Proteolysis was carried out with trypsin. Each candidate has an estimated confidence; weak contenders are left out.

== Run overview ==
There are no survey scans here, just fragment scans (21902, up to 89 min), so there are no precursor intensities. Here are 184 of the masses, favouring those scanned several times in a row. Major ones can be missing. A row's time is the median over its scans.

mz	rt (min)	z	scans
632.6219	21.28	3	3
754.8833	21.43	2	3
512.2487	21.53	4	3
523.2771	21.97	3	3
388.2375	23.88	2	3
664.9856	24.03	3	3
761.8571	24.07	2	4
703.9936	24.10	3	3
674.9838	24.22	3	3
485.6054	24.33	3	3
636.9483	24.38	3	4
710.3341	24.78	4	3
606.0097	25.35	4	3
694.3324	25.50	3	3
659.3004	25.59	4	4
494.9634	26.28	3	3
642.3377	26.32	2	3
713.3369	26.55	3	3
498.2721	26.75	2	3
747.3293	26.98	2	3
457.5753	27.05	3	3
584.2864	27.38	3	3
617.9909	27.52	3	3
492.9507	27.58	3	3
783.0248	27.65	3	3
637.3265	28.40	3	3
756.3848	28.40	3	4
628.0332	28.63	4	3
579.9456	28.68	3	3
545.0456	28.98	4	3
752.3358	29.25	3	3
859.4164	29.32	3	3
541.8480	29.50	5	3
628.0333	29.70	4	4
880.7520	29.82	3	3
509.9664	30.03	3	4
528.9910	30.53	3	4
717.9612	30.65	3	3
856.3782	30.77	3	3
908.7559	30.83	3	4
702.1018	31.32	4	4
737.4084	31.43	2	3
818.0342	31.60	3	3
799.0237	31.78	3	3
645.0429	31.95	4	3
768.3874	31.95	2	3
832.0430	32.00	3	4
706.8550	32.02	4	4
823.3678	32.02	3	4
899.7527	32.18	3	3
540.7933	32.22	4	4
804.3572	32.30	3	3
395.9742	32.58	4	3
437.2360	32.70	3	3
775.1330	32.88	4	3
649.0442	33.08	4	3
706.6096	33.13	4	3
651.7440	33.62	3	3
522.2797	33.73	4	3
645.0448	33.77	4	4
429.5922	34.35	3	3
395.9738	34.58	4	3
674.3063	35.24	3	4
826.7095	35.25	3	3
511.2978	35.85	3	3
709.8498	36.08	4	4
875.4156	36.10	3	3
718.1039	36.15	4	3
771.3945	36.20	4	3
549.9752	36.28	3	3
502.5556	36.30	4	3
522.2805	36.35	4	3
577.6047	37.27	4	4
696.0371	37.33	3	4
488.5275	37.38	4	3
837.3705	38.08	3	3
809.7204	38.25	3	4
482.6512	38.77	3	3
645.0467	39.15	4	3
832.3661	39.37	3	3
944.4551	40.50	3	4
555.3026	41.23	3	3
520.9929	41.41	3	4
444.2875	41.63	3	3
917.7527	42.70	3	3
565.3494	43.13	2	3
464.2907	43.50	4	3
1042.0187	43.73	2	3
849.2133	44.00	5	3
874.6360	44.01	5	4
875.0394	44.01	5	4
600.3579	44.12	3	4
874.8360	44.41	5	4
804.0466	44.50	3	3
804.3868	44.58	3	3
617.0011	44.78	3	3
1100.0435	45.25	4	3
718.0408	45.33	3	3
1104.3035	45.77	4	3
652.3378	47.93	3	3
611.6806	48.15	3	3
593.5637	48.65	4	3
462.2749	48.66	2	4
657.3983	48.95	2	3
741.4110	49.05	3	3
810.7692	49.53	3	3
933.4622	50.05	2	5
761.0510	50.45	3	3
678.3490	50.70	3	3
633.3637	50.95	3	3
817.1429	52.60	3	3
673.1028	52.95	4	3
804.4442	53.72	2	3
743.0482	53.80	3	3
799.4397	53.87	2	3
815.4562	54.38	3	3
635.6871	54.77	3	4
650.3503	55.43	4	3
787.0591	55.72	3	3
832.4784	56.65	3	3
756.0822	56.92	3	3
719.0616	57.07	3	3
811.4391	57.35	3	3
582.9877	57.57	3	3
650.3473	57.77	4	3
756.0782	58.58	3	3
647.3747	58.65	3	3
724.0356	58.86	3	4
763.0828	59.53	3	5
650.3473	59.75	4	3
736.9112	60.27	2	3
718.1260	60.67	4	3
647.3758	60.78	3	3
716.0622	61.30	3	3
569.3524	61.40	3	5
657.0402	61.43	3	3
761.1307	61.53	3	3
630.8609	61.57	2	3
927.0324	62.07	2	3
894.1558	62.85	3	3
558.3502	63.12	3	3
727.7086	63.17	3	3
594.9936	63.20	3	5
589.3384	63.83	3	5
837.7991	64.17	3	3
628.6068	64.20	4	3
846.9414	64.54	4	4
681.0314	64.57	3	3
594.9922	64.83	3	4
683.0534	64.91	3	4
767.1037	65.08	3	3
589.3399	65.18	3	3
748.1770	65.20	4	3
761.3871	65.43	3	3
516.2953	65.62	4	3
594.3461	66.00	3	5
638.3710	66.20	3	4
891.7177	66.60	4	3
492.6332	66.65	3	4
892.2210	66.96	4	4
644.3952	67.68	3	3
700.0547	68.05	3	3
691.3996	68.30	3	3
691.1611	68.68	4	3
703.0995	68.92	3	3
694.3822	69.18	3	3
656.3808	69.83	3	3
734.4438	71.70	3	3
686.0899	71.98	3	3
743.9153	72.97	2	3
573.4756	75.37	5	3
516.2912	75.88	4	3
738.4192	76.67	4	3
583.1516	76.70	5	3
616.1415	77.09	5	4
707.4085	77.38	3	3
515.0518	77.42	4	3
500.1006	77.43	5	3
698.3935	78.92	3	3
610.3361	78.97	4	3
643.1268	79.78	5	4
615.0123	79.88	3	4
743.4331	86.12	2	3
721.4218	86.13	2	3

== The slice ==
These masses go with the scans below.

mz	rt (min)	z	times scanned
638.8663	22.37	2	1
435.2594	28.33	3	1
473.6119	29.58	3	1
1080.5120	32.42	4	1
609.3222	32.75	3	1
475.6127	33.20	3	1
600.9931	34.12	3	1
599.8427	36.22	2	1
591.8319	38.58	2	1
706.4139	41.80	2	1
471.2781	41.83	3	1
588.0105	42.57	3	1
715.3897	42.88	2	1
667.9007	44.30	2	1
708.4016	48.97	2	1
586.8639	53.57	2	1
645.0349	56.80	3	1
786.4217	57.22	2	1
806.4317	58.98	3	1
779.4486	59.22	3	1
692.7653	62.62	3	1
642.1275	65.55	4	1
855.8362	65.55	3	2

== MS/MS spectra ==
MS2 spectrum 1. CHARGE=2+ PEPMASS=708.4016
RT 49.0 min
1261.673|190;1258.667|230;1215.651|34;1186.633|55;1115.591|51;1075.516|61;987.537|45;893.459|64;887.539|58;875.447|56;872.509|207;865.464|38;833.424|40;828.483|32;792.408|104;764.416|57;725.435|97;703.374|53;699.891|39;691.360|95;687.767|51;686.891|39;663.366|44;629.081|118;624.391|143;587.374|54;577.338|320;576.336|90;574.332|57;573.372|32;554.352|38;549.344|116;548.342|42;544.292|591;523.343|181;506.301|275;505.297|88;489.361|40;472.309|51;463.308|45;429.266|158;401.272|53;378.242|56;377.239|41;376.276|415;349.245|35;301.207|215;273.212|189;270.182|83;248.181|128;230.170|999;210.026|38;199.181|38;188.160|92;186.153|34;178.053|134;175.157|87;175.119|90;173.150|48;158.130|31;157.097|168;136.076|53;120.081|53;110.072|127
Peak annotations:
ion	m/z
y1	376.276
y2	523.343
y3	624.391
y4	725.435
y5	872.509
y6	987.537
y7	1115.591
b1	301.207
b2	429.266
b3	544.292
b4	691.360
b5	792.408
b6	893.459
b6-H2O	875.447
a1	273.212
a2	401.272
a4	663.366
a5	764.416
a6	865.464
precursor-NH3++	699.891
imm(F)	120.081
tag ion	230.170
Interpretation: (+229.16)-AQDFTTFK(+229.16)
Conf.: 99%

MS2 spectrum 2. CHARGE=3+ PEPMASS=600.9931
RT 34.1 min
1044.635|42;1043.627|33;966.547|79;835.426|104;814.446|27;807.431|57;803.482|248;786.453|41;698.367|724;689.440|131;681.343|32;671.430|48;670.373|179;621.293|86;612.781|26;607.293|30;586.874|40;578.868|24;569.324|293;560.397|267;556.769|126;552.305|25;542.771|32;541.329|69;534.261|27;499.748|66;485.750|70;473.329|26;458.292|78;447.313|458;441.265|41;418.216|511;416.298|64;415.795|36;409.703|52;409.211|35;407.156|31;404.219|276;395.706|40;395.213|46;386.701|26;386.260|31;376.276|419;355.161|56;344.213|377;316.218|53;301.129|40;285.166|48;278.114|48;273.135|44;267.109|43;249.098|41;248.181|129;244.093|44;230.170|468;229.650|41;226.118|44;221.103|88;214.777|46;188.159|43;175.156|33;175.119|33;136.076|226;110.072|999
Peak annotations:
ion	m/z
y1	376.276
y2	447.313
y3	560.397
y4	689.440
y5	803.482
y6	966.547
y7++	552.305
b1	344.213
b2	441.265
b3	569.324
b4	698.367
b5	835.426
b5++	418.216
b6++	499.748
b7++	556.769
b8++	621.293
y4-H2O	671.430
y5-NH3	786.453
b4-NH3	681.343
b5-H2O++	409.211
b5-NH3++	409.703
b8-NH3++	612.781
a1	316.218
a3	541.329
a4	670.373
a5	807.431
int(PQ)	226.118
int(NE)	244.093
int(EH-H2O)	249.098
int(EH)	267.109
int(HY-CO)	273.135
int(YN)	278.114
int(HY)	301.129
int(PQE)	355.161
int(YNE)	407.156
imm(H)	110.072
imm(Y)	136.076
tag ion	230.170
Interpretation: (+229.16)-NPQEHYNELAK(+229.16)
Conf.: 99%

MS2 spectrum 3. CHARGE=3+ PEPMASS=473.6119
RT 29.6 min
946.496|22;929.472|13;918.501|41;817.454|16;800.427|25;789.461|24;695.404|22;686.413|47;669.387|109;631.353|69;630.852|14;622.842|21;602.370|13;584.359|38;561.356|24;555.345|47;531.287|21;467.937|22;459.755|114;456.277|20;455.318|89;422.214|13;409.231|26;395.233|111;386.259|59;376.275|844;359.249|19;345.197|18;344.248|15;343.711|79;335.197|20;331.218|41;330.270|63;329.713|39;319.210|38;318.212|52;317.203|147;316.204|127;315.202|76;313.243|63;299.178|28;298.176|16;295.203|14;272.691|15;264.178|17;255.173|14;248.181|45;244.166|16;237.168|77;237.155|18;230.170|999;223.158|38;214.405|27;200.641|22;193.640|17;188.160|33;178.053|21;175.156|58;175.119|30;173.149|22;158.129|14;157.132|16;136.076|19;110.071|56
Peak annotations:
ion	m/z
y1	376.275
y2++	237.168
y3	602.370
b1++	193.640
b2++	237.155
b4	686.413
b4++	343.711
b5	817.454
b5++	409.231
b6	946.496
y1-NH3	359.249
y2-H2O	455.318
y3-H2O	584.359
b2-NH3	456.277
b3-NH3	555.345
b4-NH3	669.387
b4-NH3++	335.197
b5-NH3	800.427
b6-NH3	929.472
a5	789.461
a6	918.501
precursor-NH3+++	467.937
tag ion	230.170
Interpretation: (+229.16)-RSVNMEPK(+229.16)
Conf.: 99%

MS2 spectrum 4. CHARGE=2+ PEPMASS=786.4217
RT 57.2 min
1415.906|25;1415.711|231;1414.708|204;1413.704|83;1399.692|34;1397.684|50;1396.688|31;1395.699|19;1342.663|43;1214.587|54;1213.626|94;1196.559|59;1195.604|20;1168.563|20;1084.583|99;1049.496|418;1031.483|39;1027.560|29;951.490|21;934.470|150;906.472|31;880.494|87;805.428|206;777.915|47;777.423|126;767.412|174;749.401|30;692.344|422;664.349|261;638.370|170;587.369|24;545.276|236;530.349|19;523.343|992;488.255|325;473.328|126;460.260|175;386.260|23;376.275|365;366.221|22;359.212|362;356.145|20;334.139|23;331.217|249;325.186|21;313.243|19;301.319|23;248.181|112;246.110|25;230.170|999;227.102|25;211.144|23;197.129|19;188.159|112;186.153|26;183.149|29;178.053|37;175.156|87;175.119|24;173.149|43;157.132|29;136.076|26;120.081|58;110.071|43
Peak annotations:
ion	m/z
y1	376.275
y2	523.343
y3	638.370
y4	767.412
y5	880.494
y6	1027.560
y7	1084.583
y8	1213.626
b1	359.212
b2	488.255
b3	545.276
b4	692.344
b5	805.428
b6	934.470
b7	1049.496
b8	1196.559
y4-H2O	749.401
b7-H2O	1031.483
a1	331.217
a2	460.260
a4	664.349
a6	906.472
a8	1168.563
int(EGF)	334.139
imm(F)	120.081
tag ion	230.170
Interpretation: (+229.16)-EEGFIEDFK(+229.16)
Conf.: 99%

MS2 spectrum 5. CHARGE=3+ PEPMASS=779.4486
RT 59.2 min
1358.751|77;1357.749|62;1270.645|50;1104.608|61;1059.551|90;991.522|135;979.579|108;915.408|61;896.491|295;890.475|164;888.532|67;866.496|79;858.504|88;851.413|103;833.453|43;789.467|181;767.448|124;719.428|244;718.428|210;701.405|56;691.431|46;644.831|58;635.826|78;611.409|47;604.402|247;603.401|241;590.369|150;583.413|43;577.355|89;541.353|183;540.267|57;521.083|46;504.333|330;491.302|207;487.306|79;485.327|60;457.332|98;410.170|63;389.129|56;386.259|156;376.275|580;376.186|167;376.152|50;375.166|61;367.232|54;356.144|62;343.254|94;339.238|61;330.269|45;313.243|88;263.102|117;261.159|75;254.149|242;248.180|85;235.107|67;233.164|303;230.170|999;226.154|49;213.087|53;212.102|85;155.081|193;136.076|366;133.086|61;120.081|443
Peak annotations:
ion	m/z
y1	376.275
y2	504.333
y3	603.401
y4	718.428
y5	833.453
y6	890.475
y7	991.522
y8	1104.608
y11	1357.749
b2	261.159
b3	376.186
b6	979.579
y2-NH3	487.306
y4-NH3	701.405
a2	233.164
int(PGV)	254.149
int(PGVI)	367.232
int(TGDD)	389.129
int(FDF)	410.170
int(FVK(+229.16))	604.402
int(VK(+229.16)PG)	611.409
int(DFVK(+229.16))	719.428
imm(F)	120.081
tag ion	230.170
y11 isotope	1358.751
Interpretation: IFDFVK(+229.16)PGVITGDDVQK(+229.16)
Conf.: 99%

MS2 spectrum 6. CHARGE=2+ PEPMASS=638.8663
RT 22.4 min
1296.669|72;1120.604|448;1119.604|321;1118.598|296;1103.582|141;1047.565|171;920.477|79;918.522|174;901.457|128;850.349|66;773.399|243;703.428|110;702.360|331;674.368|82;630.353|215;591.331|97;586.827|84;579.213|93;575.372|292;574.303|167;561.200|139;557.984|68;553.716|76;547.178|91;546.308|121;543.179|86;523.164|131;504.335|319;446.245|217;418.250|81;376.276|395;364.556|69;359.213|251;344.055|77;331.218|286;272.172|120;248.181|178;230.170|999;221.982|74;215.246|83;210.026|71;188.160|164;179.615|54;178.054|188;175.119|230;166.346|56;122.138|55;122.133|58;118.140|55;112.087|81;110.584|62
Peak annotations:
ion	m/z
y1	376.276
y2	504.335
y3	575.372
y4	703.428
y6	918.522
b1	359.213
b2	446.245
b3	574.303
b4	702.360
b5	773.399
b6	901.457
a1	331.218
a2	418.250
a3	546.308
a4	674.368
precursor-NH3++	630.353
tag ion	230.170
Interpretation: (+229.16)-ESQQAQK(+229.16)
Conf.: 99%

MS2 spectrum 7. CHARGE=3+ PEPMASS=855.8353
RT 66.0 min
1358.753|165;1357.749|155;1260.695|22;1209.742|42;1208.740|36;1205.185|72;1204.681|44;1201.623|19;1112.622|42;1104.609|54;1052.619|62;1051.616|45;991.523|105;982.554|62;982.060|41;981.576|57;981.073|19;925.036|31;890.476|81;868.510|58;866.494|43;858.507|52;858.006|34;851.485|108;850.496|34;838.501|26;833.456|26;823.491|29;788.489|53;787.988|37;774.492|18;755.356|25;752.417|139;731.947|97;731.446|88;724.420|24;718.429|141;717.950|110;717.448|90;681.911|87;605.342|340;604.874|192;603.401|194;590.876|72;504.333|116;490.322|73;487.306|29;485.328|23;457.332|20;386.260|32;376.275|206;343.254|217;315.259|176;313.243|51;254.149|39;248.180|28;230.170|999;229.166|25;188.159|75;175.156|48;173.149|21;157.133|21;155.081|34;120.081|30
Relative to scan 5, the neutral mass is about 229.16 Da heavier. Shared peaks include that scan's y2, y3, y4, y5, y6, y7, y8 and y11. Moved by the same mass: that scan's b2 to 490.322, b6 to 1208.740.
Peak annotations:
ion	m/z
y1	376.275
y2	504.333
y3	603.401
y4	718.429
y5	833.456
y6	890.476
y7	991.523
y8	1104.609
y10	1260.695
y11	1357.749
y12++	858.006
y14++	981.073
b1	343.254
b2	490.322
b4	752.417
b5	851.485
b6	1208.740
b6++	604.874
b8++	681.911
b9++	731.446
b10++	787.988
y2-NH3	487.306
b12-NH3++	858.507
a1	315.259
a4	724.420
a5	823.491
int(PG)	155.081
int(PGV)	254.149
int(VK(+229.16))	457.332
imm(F)	120.081
tag ion	230.170
b9++ isotope	731.947
b10++ isotope	788.489
b6 isotope	1209.742
y11 isotope	1358.753
Interpretation: (+229.16)-IFDFVK(+229.16)PGVITGDDVQK(+229.16)
Conf.: 99%

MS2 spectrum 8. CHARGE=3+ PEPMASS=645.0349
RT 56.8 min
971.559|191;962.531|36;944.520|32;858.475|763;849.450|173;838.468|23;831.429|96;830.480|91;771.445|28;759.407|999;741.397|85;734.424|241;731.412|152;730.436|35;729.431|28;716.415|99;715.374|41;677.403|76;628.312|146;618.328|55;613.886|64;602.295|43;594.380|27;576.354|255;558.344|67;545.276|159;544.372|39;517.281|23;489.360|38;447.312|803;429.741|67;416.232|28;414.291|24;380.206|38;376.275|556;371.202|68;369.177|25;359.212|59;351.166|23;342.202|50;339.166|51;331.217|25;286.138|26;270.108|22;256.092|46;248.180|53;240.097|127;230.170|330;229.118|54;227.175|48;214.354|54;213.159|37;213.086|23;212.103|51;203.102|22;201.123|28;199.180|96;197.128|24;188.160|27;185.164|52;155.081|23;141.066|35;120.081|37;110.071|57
Peak annotations:
ion	m/z
y1	376.275
y2	447.312
y3	576.354
y4	677.403
y5	734.424
y6	849.450
y7	962.531
b1	359.212
b2	416.232
b3	545.276
b5	759.407
b6	858.475
b7	971.559
y3-H2O	558.344
y5-H2O	716.415
y7-H2O	944.520
b4-H2O	628.312
b5-H2O	741.397
a1	331.217
a3	517.281
a5	731.412
a6	830.480
int(LV-CO)	185.164
int(LL-CO)	199.180
int(LD-CO)	201.123
int(LV)	213.159
int(LL)	227.175
int(LD)	229.118
int(LDG)	286.138
int(LLD)	342.202
tag ion	230.170
Interpretation: (+229.16)-EGETLVLLDGTEAK(+229.16)
Conf.: 99%

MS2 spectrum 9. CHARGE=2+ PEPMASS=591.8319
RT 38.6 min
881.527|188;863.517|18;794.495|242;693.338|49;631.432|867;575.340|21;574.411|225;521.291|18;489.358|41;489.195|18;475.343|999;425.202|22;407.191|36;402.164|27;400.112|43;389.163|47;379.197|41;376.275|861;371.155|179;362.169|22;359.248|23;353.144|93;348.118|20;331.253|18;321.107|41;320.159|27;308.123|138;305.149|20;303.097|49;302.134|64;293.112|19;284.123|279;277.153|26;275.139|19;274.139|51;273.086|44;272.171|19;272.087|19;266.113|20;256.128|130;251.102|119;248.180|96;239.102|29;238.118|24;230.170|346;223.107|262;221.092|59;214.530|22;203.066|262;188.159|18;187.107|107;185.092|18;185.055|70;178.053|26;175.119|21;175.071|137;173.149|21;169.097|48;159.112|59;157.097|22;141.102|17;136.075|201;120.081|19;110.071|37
Peak annotations:
ion	m/z
y1	376.275
y2	475.343
y3	574.411
y4	631.432
y5	794.495
y6	881.527
b2	203.066
b3	302.134
b4	389.163
y1-NH3	359.248
y6-H2O	863.517
b2-H2O	185.055
b3-H2O	284.123
b4-H2O	371.155
a2	175.071
a3	274.139
int(GV)	157.097
int(SV-CO)	159.112
int(SV-H2O)	169.097
int(SV)	187.107
int(YG)	221.092
int(SY-CO)	223.107
int(SY)	251.102
int(SYG)	308.123
int(YGV)	320.159
int(VSYG)	407.191
imm(Y)	136.075
tag ion	230.170
Interpretation: DSVSYGVVK(+229.16)
Conf.: 99%

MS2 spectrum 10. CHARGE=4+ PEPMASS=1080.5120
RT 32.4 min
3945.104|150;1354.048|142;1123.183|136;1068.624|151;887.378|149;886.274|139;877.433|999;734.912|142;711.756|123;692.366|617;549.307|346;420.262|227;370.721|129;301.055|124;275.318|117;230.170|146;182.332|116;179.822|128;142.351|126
Peak annotations: nothing assigned
Interpretation: no reliable match

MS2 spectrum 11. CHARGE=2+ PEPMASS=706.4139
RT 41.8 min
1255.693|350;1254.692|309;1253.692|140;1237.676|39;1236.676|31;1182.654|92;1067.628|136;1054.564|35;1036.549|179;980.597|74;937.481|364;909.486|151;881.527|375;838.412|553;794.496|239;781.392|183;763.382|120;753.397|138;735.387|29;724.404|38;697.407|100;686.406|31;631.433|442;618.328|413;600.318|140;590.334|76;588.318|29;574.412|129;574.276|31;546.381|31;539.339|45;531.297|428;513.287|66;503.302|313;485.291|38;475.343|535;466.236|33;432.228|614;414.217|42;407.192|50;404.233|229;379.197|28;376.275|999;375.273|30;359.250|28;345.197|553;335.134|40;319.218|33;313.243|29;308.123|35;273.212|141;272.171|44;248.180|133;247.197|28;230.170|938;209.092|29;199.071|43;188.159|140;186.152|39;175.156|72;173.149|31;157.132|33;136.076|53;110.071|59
Relative to scan 9, this peptide measures about 229.16 Da heavier. Shared peaks include scan 9's y1, y2, y3, y4, y5 and y6. Shifted by that mass: that scan's b2 to 432.228, b3 to 531.297, b4 to 618.328.
Peak annotations:
ion	m/z
y1	376.275
y2	475.343
y3	574.412
y4	631.433
y5	794.496
y6	881.527
y7	980.597
y8	1067.628
b1	345.197
b2	432.228
b3	531.297
b4	618.328
b5	781.392
b6	838.412
b7	937.481
b8	1036.549
y1-NH3	359.250
b2-H2O	414.217
b3-H2O	513.287
b4-H2O	600.318
b5-H2O	763.382
a2	404.233
a3	503.302
a4	590.334
a5	753.397
a7	909.486
precursor-H2O++	697.407
int(SYG)	308.123
int(VSYG)	407.192
imm(Y)	136.076
tag ion	230.170
Interpretation: (+229.16)-DSVSYGVVK(+229.16)
Conf.: 99%

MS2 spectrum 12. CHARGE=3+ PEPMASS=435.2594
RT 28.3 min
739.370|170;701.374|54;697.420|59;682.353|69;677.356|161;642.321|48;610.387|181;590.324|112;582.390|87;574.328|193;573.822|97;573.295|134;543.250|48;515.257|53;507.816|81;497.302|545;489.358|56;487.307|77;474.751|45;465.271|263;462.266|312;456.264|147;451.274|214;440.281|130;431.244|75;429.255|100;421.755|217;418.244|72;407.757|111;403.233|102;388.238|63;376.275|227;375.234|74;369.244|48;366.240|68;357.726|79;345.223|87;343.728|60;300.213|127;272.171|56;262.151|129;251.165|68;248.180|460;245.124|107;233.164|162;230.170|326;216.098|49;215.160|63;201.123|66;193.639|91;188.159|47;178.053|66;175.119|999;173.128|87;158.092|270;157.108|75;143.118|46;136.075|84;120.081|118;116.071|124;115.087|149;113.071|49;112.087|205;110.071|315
Peak annotations:
ion	m/z
y1	175.119
y2	262.151
y3	375.234
y4	462.266
y5	590.324
y6	677.356
b1++	193.639
b5++	357.726
b6++	421.755
b7++	465.271
y1-H2O	157.108
y1-NH3	158.092
y2-NH3	245.124
y5-NH3	573.295
b2-NH3	440.281
b3-NH3	497.302
b4-NH3	610.387
b5-NH3	697.420
b7-H2O++	456.264
precursor-H2O+++	429.255
int(LS-CO)	173.128
int(LS)	201.123
int(SQ)	216.098
imm(R-NH3)	112.087
tag ion	230.170
Interpretation: (+229.16)-RAGLSQSLSR
Conf.: 99%

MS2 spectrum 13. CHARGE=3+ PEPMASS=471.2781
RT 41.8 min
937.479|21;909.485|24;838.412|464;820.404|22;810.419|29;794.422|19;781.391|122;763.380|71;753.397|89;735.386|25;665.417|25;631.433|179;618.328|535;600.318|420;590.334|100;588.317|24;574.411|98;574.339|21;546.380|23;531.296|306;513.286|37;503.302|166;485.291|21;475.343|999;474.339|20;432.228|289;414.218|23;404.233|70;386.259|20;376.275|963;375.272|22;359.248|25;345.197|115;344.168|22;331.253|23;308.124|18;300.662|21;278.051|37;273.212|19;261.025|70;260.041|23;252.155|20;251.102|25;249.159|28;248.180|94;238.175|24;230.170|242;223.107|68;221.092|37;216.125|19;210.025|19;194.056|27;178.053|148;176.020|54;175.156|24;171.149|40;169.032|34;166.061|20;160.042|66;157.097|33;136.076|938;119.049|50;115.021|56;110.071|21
The same neutral mass as scan 11, in a different charge state and at about the same time. Recurring here: that scan's b4, b5, b6, b7, y1, y2, y3 and y4.
Peak annotations:
ion	m/z
y1	376.275
y2	475.343
y2++	238.175
y3	574.411
y4	631.433
b1	345.197
b2	432.228
b3	531.296
b4	618.328
b5	781.391
b6	838.412
b7	937.479
y1-NH3	359.248
b2-H2O	414.218
b3-H2O	513.286
b4-H2O	600.318
b5-H2O	763.380
b6-H2O	820.404
a2	404.233
a3	503.302
a4	590.334
a5	753.397
a6	810.419
a7	909.485
int(GV)	157.097
int(YG)	221.092
int(SY-CO)	223.107
int(SY)	251.102
int(SYG)	308.124
imm(Y)	136.076
tag ion	230.170
Interpretation: (+229.16)-DSVSYGVVK(+229.16)
Conf.: 99%

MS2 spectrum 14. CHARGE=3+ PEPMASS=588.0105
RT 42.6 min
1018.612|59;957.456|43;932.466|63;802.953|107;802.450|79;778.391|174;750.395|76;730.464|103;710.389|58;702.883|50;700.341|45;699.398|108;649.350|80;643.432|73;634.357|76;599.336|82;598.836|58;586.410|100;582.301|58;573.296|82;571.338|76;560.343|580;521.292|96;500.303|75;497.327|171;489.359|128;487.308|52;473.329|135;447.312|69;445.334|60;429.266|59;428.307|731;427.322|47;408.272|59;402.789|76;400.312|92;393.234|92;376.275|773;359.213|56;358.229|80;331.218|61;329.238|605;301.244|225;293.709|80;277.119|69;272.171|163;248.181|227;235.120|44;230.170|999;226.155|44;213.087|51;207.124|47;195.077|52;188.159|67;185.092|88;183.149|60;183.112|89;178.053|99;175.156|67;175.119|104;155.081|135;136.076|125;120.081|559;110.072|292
Peak annotations:
ion	m/z
y1	376.275
y2	489.359
y3	586.410
y3++	293.709
y4	643.432
y5	730.464
b1	393.234
b2	521.292
b3	649.350
b4	778.391
b6	932.466
a4	750.395
imm(Y)	136.076
tag ion	230.170
Interpretation: (+229.16)-YQQEPGVSGPLK(+229.16) at M+1
Conf.: 90%

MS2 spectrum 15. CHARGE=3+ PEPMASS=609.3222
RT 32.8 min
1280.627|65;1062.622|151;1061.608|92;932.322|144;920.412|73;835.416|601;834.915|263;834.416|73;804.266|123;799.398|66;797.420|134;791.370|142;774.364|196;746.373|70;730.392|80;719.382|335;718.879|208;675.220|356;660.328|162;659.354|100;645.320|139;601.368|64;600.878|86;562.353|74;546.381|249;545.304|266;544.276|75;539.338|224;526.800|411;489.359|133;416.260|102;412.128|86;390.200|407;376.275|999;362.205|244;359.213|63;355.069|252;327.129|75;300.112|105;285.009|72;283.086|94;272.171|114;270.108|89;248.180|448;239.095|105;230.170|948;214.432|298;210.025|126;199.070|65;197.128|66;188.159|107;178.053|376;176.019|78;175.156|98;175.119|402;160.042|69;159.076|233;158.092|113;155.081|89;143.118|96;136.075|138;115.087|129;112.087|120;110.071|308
Peak annotations:
ion	m/z
y1	376.275
y2	539.338
y4	797.420
y6++	526.800
y10++	718.879
b1	390.200
b3	544.276
b4	645.320
b5	774.364
a1	362.205
a5	746.373
imm(R-NH3)	112.087
imm(Y)	136.075
tag ion	230.170
y10++ isotope	719.382
Interpretation: (+229.16)-C(+57.02)PGTEVREEYK(+229.16)
Conf.: 99%

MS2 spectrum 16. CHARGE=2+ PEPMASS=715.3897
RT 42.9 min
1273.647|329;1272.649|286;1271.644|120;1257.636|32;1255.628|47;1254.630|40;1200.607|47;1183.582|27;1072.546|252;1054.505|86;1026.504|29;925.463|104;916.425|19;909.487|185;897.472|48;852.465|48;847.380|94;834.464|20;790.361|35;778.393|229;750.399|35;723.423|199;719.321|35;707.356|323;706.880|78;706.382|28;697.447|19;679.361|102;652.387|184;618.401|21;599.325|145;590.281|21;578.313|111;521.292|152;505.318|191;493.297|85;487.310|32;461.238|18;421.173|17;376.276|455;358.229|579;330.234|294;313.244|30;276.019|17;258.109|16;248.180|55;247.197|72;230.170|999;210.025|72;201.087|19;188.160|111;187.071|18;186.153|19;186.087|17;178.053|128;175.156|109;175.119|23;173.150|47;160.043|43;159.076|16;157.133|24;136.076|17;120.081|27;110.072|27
Peak annotations:
ion	m/z
y1	376.276
y2	505.318
y3	652.387
y4	723.423
y5	852.465
y6	909.487
y7	1072.546
b1	358.229
b2	521.292
b3	578.313
b4	707.356
b5	778.393
b6	925.463
b7	1054.505
y2-H2O	487.310
y5-H2O	834.464
a1	330.234
a2	493.297
a4	679.361
a5	750.399
a6	897.472
a7	1026.504
precursor-H2O++	706.382
precursor-NH3++	706.880
int(GE-CO)	159.076
int(GE)	187.071
int(EA)	201.087
int(GEA)	258.109
int(YGEA)	421.173
imm(F)	120.081
imm(Y)	136.076
tag ion	230.170
Interpretation: (+229.16)-QYGEAFEK(+229.16)
Conf.: 99%

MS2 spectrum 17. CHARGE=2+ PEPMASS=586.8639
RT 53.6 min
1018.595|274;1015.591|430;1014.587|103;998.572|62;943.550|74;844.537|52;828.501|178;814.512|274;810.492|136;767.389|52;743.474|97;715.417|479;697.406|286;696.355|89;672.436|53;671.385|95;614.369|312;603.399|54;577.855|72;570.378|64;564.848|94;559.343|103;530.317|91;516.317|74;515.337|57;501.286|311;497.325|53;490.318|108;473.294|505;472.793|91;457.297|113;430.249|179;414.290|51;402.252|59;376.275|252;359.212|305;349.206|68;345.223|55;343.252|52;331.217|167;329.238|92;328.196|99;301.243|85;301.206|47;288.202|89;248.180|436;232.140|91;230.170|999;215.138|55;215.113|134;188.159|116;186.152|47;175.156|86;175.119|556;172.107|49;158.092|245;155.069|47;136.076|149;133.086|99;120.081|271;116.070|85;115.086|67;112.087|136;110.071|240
Peak annotations:
ion	m/z
y1	175.119
y2	232.140
y3	345.223
y6	672.436
y7	743.474
y8	814.512
b1	359.212
b2	430.249
b3	501.286
b4	614.369
b5	715.417
b6	828.501
y1-NH3	158.092
y2-NH3	215.113
y3-NH3	328.196
b5-H2O	697.406
b6-H2O	810.492
a1	331.217
a2	402.252
a3	473.294
precursor-H2O++	577.855
int(LT)	215.138
imm(R-NH3)	112.087
tag ion	230.170
Interpretation: (+229.16)-EAALTLLGR
Conf.: 99%

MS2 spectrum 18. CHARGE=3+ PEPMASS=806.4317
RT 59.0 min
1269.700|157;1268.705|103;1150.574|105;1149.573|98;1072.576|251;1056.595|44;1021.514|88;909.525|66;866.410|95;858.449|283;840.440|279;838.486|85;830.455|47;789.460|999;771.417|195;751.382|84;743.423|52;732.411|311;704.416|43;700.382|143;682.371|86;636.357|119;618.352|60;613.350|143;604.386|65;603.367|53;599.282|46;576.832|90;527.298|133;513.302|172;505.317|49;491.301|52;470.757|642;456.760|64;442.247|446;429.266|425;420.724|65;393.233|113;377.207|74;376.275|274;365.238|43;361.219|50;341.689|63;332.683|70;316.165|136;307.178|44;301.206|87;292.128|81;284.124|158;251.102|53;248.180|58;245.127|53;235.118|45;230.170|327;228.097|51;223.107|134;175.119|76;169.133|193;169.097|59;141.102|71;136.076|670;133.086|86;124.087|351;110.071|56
Peak annotations:
ion	m/z
y1	175.119
y3	361.219
y7	789.460
y10	1072.576
y12	1268.705
b1	301.206
b2	429.266
b4	613.350
b5	700.382
b6	771.417
b7	858.449
b8	1021.514
b9	1149.573
y2-NH3	245.127
b5-H2O	682.371
b7-H2O	840.440
a6	743.423
a7	830.455
int(PA-CO)	141.102
int(PA)	169.097
int(SY-CO)	223.107
int(SY)	251.102
int(PAD)	284.124
int(YQ)	292.128
int(PFA)	316.165
int(PADPFA)	599.282
imm(Y)	136.076
tag ion	230.170
b9 isotope	1150.574
y12 isotope	1269.700
Interpretation: (+229.16)-AQPSSASYQPVPADPFAIVSR
Conf.: 90%

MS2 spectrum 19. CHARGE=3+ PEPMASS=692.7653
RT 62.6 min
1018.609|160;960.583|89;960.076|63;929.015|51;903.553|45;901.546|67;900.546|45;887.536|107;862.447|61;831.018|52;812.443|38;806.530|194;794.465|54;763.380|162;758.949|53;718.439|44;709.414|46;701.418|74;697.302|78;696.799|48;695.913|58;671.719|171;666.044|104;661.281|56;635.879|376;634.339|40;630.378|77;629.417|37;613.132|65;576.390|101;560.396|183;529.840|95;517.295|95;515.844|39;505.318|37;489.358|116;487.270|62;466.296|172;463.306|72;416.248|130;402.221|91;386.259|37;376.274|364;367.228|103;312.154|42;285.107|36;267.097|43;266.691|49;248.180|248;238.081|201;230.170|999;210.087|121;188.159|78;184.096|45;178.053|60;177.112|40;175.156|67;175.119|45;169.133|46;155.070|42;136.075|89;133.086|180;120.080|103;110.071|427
Peak annotations:
ion	m/z
y1	376.274
y2	489.358
y3	560.396
y5	806.530
y7	1018.609
y11++	831.018
b1	416.248
b2	517.295
b3	630.378
b4	701.418
b5++	529.840
b7++	635.879
b8++	709.414
b9++	758.949
b10++	794.465
y6-H2O	903.553
imm(F)	120.080
tag ion	230.170
Interpretation: (+229.16)-WTLAK(+229.16)PDFVALK(+229.16)
Conf.: 99%

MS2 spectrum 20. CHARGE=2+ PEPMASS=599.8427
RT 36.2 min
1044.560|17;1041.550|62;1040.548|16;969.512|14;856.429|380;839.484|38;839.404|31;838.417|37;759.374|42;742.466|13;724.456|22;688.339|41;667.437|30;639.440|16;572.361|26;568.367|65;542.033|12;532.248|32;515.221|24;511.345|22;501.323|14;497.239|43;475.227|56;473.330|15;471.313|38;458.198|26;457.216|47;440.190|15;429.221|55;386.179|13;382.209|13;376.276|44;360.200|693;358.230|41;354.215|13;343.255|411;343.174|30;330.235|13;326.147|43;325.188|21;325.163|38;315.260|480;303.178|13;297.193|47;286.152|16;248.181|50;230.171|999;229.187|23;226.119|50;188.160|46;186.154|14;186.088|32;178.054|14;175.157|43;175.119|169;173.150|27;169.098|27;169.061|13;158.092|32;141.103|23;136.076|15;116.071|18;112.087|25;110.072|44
Peak annotations:
ion	m/z
y1	175.119
y2	303.178
y3	360.200
y7	688.339
y9	856.429
b1	343.255
b3	511.345
b4	568.367
b7	839.484
y1-NH3	158.092
y2-NH3	286.152
y3-NH3	343.174
y9-H2O	838.417
y9-NH3	839.404
a1	315.260
int(AP-CO)	141.103
int(AP)	169.098
int(GQ)	186.088
int(APG)	226.119
imm(R-NH3)	112.087
tag ion	230.171
Interpretation: (+229.16)-LAPGSSPGQR
Conf.: 50%
Close rivals: (+229.16)-LPAGSSPGQR (20%)
The peaks leave doubt about the order of one residue pair.

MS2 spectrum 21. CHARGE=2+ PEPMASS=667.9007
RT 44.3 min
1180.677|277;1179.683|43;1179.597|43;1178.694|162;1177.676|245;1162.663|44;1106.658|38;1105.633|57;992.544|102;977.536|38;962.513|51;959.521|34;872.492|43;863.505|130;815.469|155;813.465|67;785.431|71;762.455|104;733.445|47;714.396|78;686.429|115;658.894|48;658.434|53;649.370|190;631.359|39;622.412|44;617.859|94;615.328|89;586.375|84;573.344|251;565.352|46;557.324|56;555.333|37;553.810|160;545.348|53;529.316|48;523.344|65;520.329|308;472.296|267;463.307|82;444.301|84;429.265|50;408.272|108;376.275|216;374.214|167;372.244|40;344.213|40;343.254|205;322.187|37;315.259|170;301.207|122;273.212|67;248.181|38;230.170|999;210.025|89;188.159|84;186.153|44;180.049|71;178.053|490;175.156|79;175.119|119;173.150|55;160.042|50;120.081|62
Peak annotations:
ion	m/z
y1	376.275
y2	463.307
y3	520.329
y4	649.370
y5	762.455
y6	863.505
y7	992.544
b1	343.254
b2	472.296
b3	573.344
b4	686.429
b5	815.469
b6	872.492
b7	959.521
y4-H2O	631.359
b3-H2O	555.333
a1	315.259
a2	444.301
a3	545.348
a4	658.434
precursor-H2O++	658.894
tag ion	230.170
Interpretation: (+229.16)-LETIEGSK(+229.16)
Conf.: 99%
Probably mixed in: (+229.16)-AQGEVVFK(+229.16)/2 at m/z 668.41, with b2 429.265, y2 523.344, b4 615.328, y3 622.412, b5 714.396, b6 813.465

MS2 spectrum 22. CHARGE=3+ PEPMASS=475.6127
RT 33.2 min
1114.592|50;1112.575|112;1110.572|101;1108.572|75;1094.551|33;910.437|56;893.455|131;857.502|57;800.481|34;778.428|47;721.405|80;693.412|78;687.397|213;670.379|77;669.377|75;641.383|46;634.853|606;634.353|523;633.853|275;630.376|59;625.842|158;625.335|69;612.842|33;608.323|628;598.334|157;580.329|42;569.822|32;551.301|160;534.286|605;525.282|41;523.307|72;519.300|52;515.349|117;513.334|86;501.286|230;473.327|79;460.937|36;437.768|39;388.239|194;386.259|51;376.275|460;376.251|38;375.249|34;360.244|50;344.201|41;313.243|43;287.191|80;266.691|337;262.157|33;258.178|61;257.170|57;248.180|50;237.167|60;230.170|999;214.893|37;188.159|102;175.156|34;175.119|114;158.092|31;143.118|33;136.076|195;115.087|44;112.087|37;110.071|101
Peak annotations:
ion	m/z
y1	376.275
y2++	266.691
y6++	437.768
y7++	519.300
y8++	569.822
b1	287.191
b2	388.239
b3	551.301
b4	608.323
b5	721.405
b6	778.428
b7	893.455
b8++	525.282
y2-NH3	515.349
y2-NH3++	258.178
y3-NH3	630.376
y4-NH3	687.397
y4-NH3++	344.201
y5-NH3	800.481
y6-NH3	857.502
a2	360.244
a3	523.307
a4	580.329
a5	693.412
imm(R-NH3)	112.087
imm(Y)	136.076
tag ion	230.170
Interpretation: (+229.16)-GTYGLGDRK(+229.16)
Conf.: 99%

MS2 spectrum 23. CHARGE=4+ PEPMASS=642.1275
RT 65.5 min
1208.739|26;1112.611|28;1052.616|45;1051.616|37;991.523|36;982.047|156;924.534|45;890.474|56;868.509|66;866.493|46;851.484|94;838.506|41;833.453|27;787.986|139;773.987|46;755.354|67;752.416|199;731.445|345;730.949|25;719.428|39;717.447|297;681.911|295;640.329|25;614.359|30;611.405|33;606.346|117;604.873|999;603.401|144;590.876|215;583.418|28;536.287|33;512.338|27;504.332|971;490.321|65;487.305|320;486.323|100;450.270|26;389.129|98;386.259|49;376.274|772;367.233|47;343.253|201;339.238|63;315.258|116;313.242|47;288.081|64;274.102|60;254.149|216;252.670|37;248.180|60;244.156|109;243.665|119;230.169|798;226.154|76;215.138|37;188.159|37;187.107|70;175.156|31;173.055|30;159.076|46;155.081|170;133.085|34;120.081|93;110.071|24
Same neutral mass as scan 7, in a different charge state. Shared peaks include that scan's b9++, b10++, y1, y2, y3, y5, y6 and y7.
Peak annotations:
ion	m/z
y1	376.274
y2	504.332
y2++	252.670
y3	603.401
y5	833.453
y6	890.474
y7	991.523
b1	343.253
b2	490.321
b4	752.416
b5	851.484
b6	1208.739
b6++	604.873
b8++	681.911
b9++	731.445
b10++	787.986
b11++	838.506
b13++	924.534
b14++	982.047
y2-H2O	486.323
y2-NH3	487.305
y2-NH3++	244.156
a1	315.258
int(PG)	155.081
int(TG)	159.076
int(GD)	173.055
int(IT)	215.138
int(PGV)	254.149
int(TGD)	274.102
int(GDD)	288.081
int(PGVI)	367.233
int(TGDD)	389.129
int(K(+229.16)PG)	512.338
int(VK(+229.16)PG)	611.405
int(DFVK(+229.16))	719.428
imm(F)	120.081
tag ion	230.169
Interpretation: (+229.16)-IFDFVK(+229.16)PGVITGDDVQK(+229.16)
Conf.: 99%

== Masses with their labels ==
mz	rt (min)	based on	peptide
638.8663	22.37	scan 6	(+229.16)-ESQQAQK(+229.16)
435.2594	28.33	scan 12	(+229.16)-RAGLSQSLSR
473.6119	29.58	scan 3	(+229.16)-RSVNMEPK(+229.16)
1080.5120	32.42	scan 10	not assigned
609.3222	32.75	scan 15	(+229.16)-C(+57.02)PGTEVREEYK(+229.16)
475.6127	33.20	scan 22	(+229.16)-GTYGLGDRK(+229.16)
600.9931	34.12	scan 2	(+229.16)-NPQEHYNELAK(+229.16)
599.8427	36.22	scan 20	(+229.16)-LAPGSSPGQR (uncertain)
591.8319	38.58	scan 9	DSVSYGVVK(+229.16)
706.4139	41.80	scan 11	(+229.16)-DSVSYGVVK(+229.16)
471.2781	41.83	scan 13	(+229.16)-DSVSYGVVK(+229.16)
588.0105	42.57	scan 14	(+229.16)-YQQEPGVSGPLK(+229.16) at M+1
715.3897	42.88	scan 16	(+229.16)-QYGEAFEK(+229.16)
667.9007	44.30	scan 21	(+229.16)-LETIEGSK(+229.16)
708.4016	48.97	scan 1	(+229.16)-AQDFTTFK(+229.16)
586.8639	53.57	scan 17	(+229.16)-EAALTLLGR
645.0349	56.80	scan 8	(+229.16)-EGETLVLLDGTEAK(+229.16)
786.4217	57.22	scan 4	(+229.16)-EEGFIEDFK(+229.16)
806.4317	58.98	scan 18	(+229.16)-AQPSSASYQPVPADPFAIVSR
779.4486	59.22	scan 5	IFDFVK(+229.16)PGVITGDDVQK(+229.16)
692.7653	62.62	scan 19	(+229.16)-WTLAK(+229.16)PDFVALK(+229.16)
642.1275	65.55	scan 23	(+229.16)-IFDFVK(+229.16)PGVITGDDVQK(+229.16)
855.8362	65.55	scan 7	(+229.16)-IFDFVK(+229.16)PGVITGDDVQK(+229.16)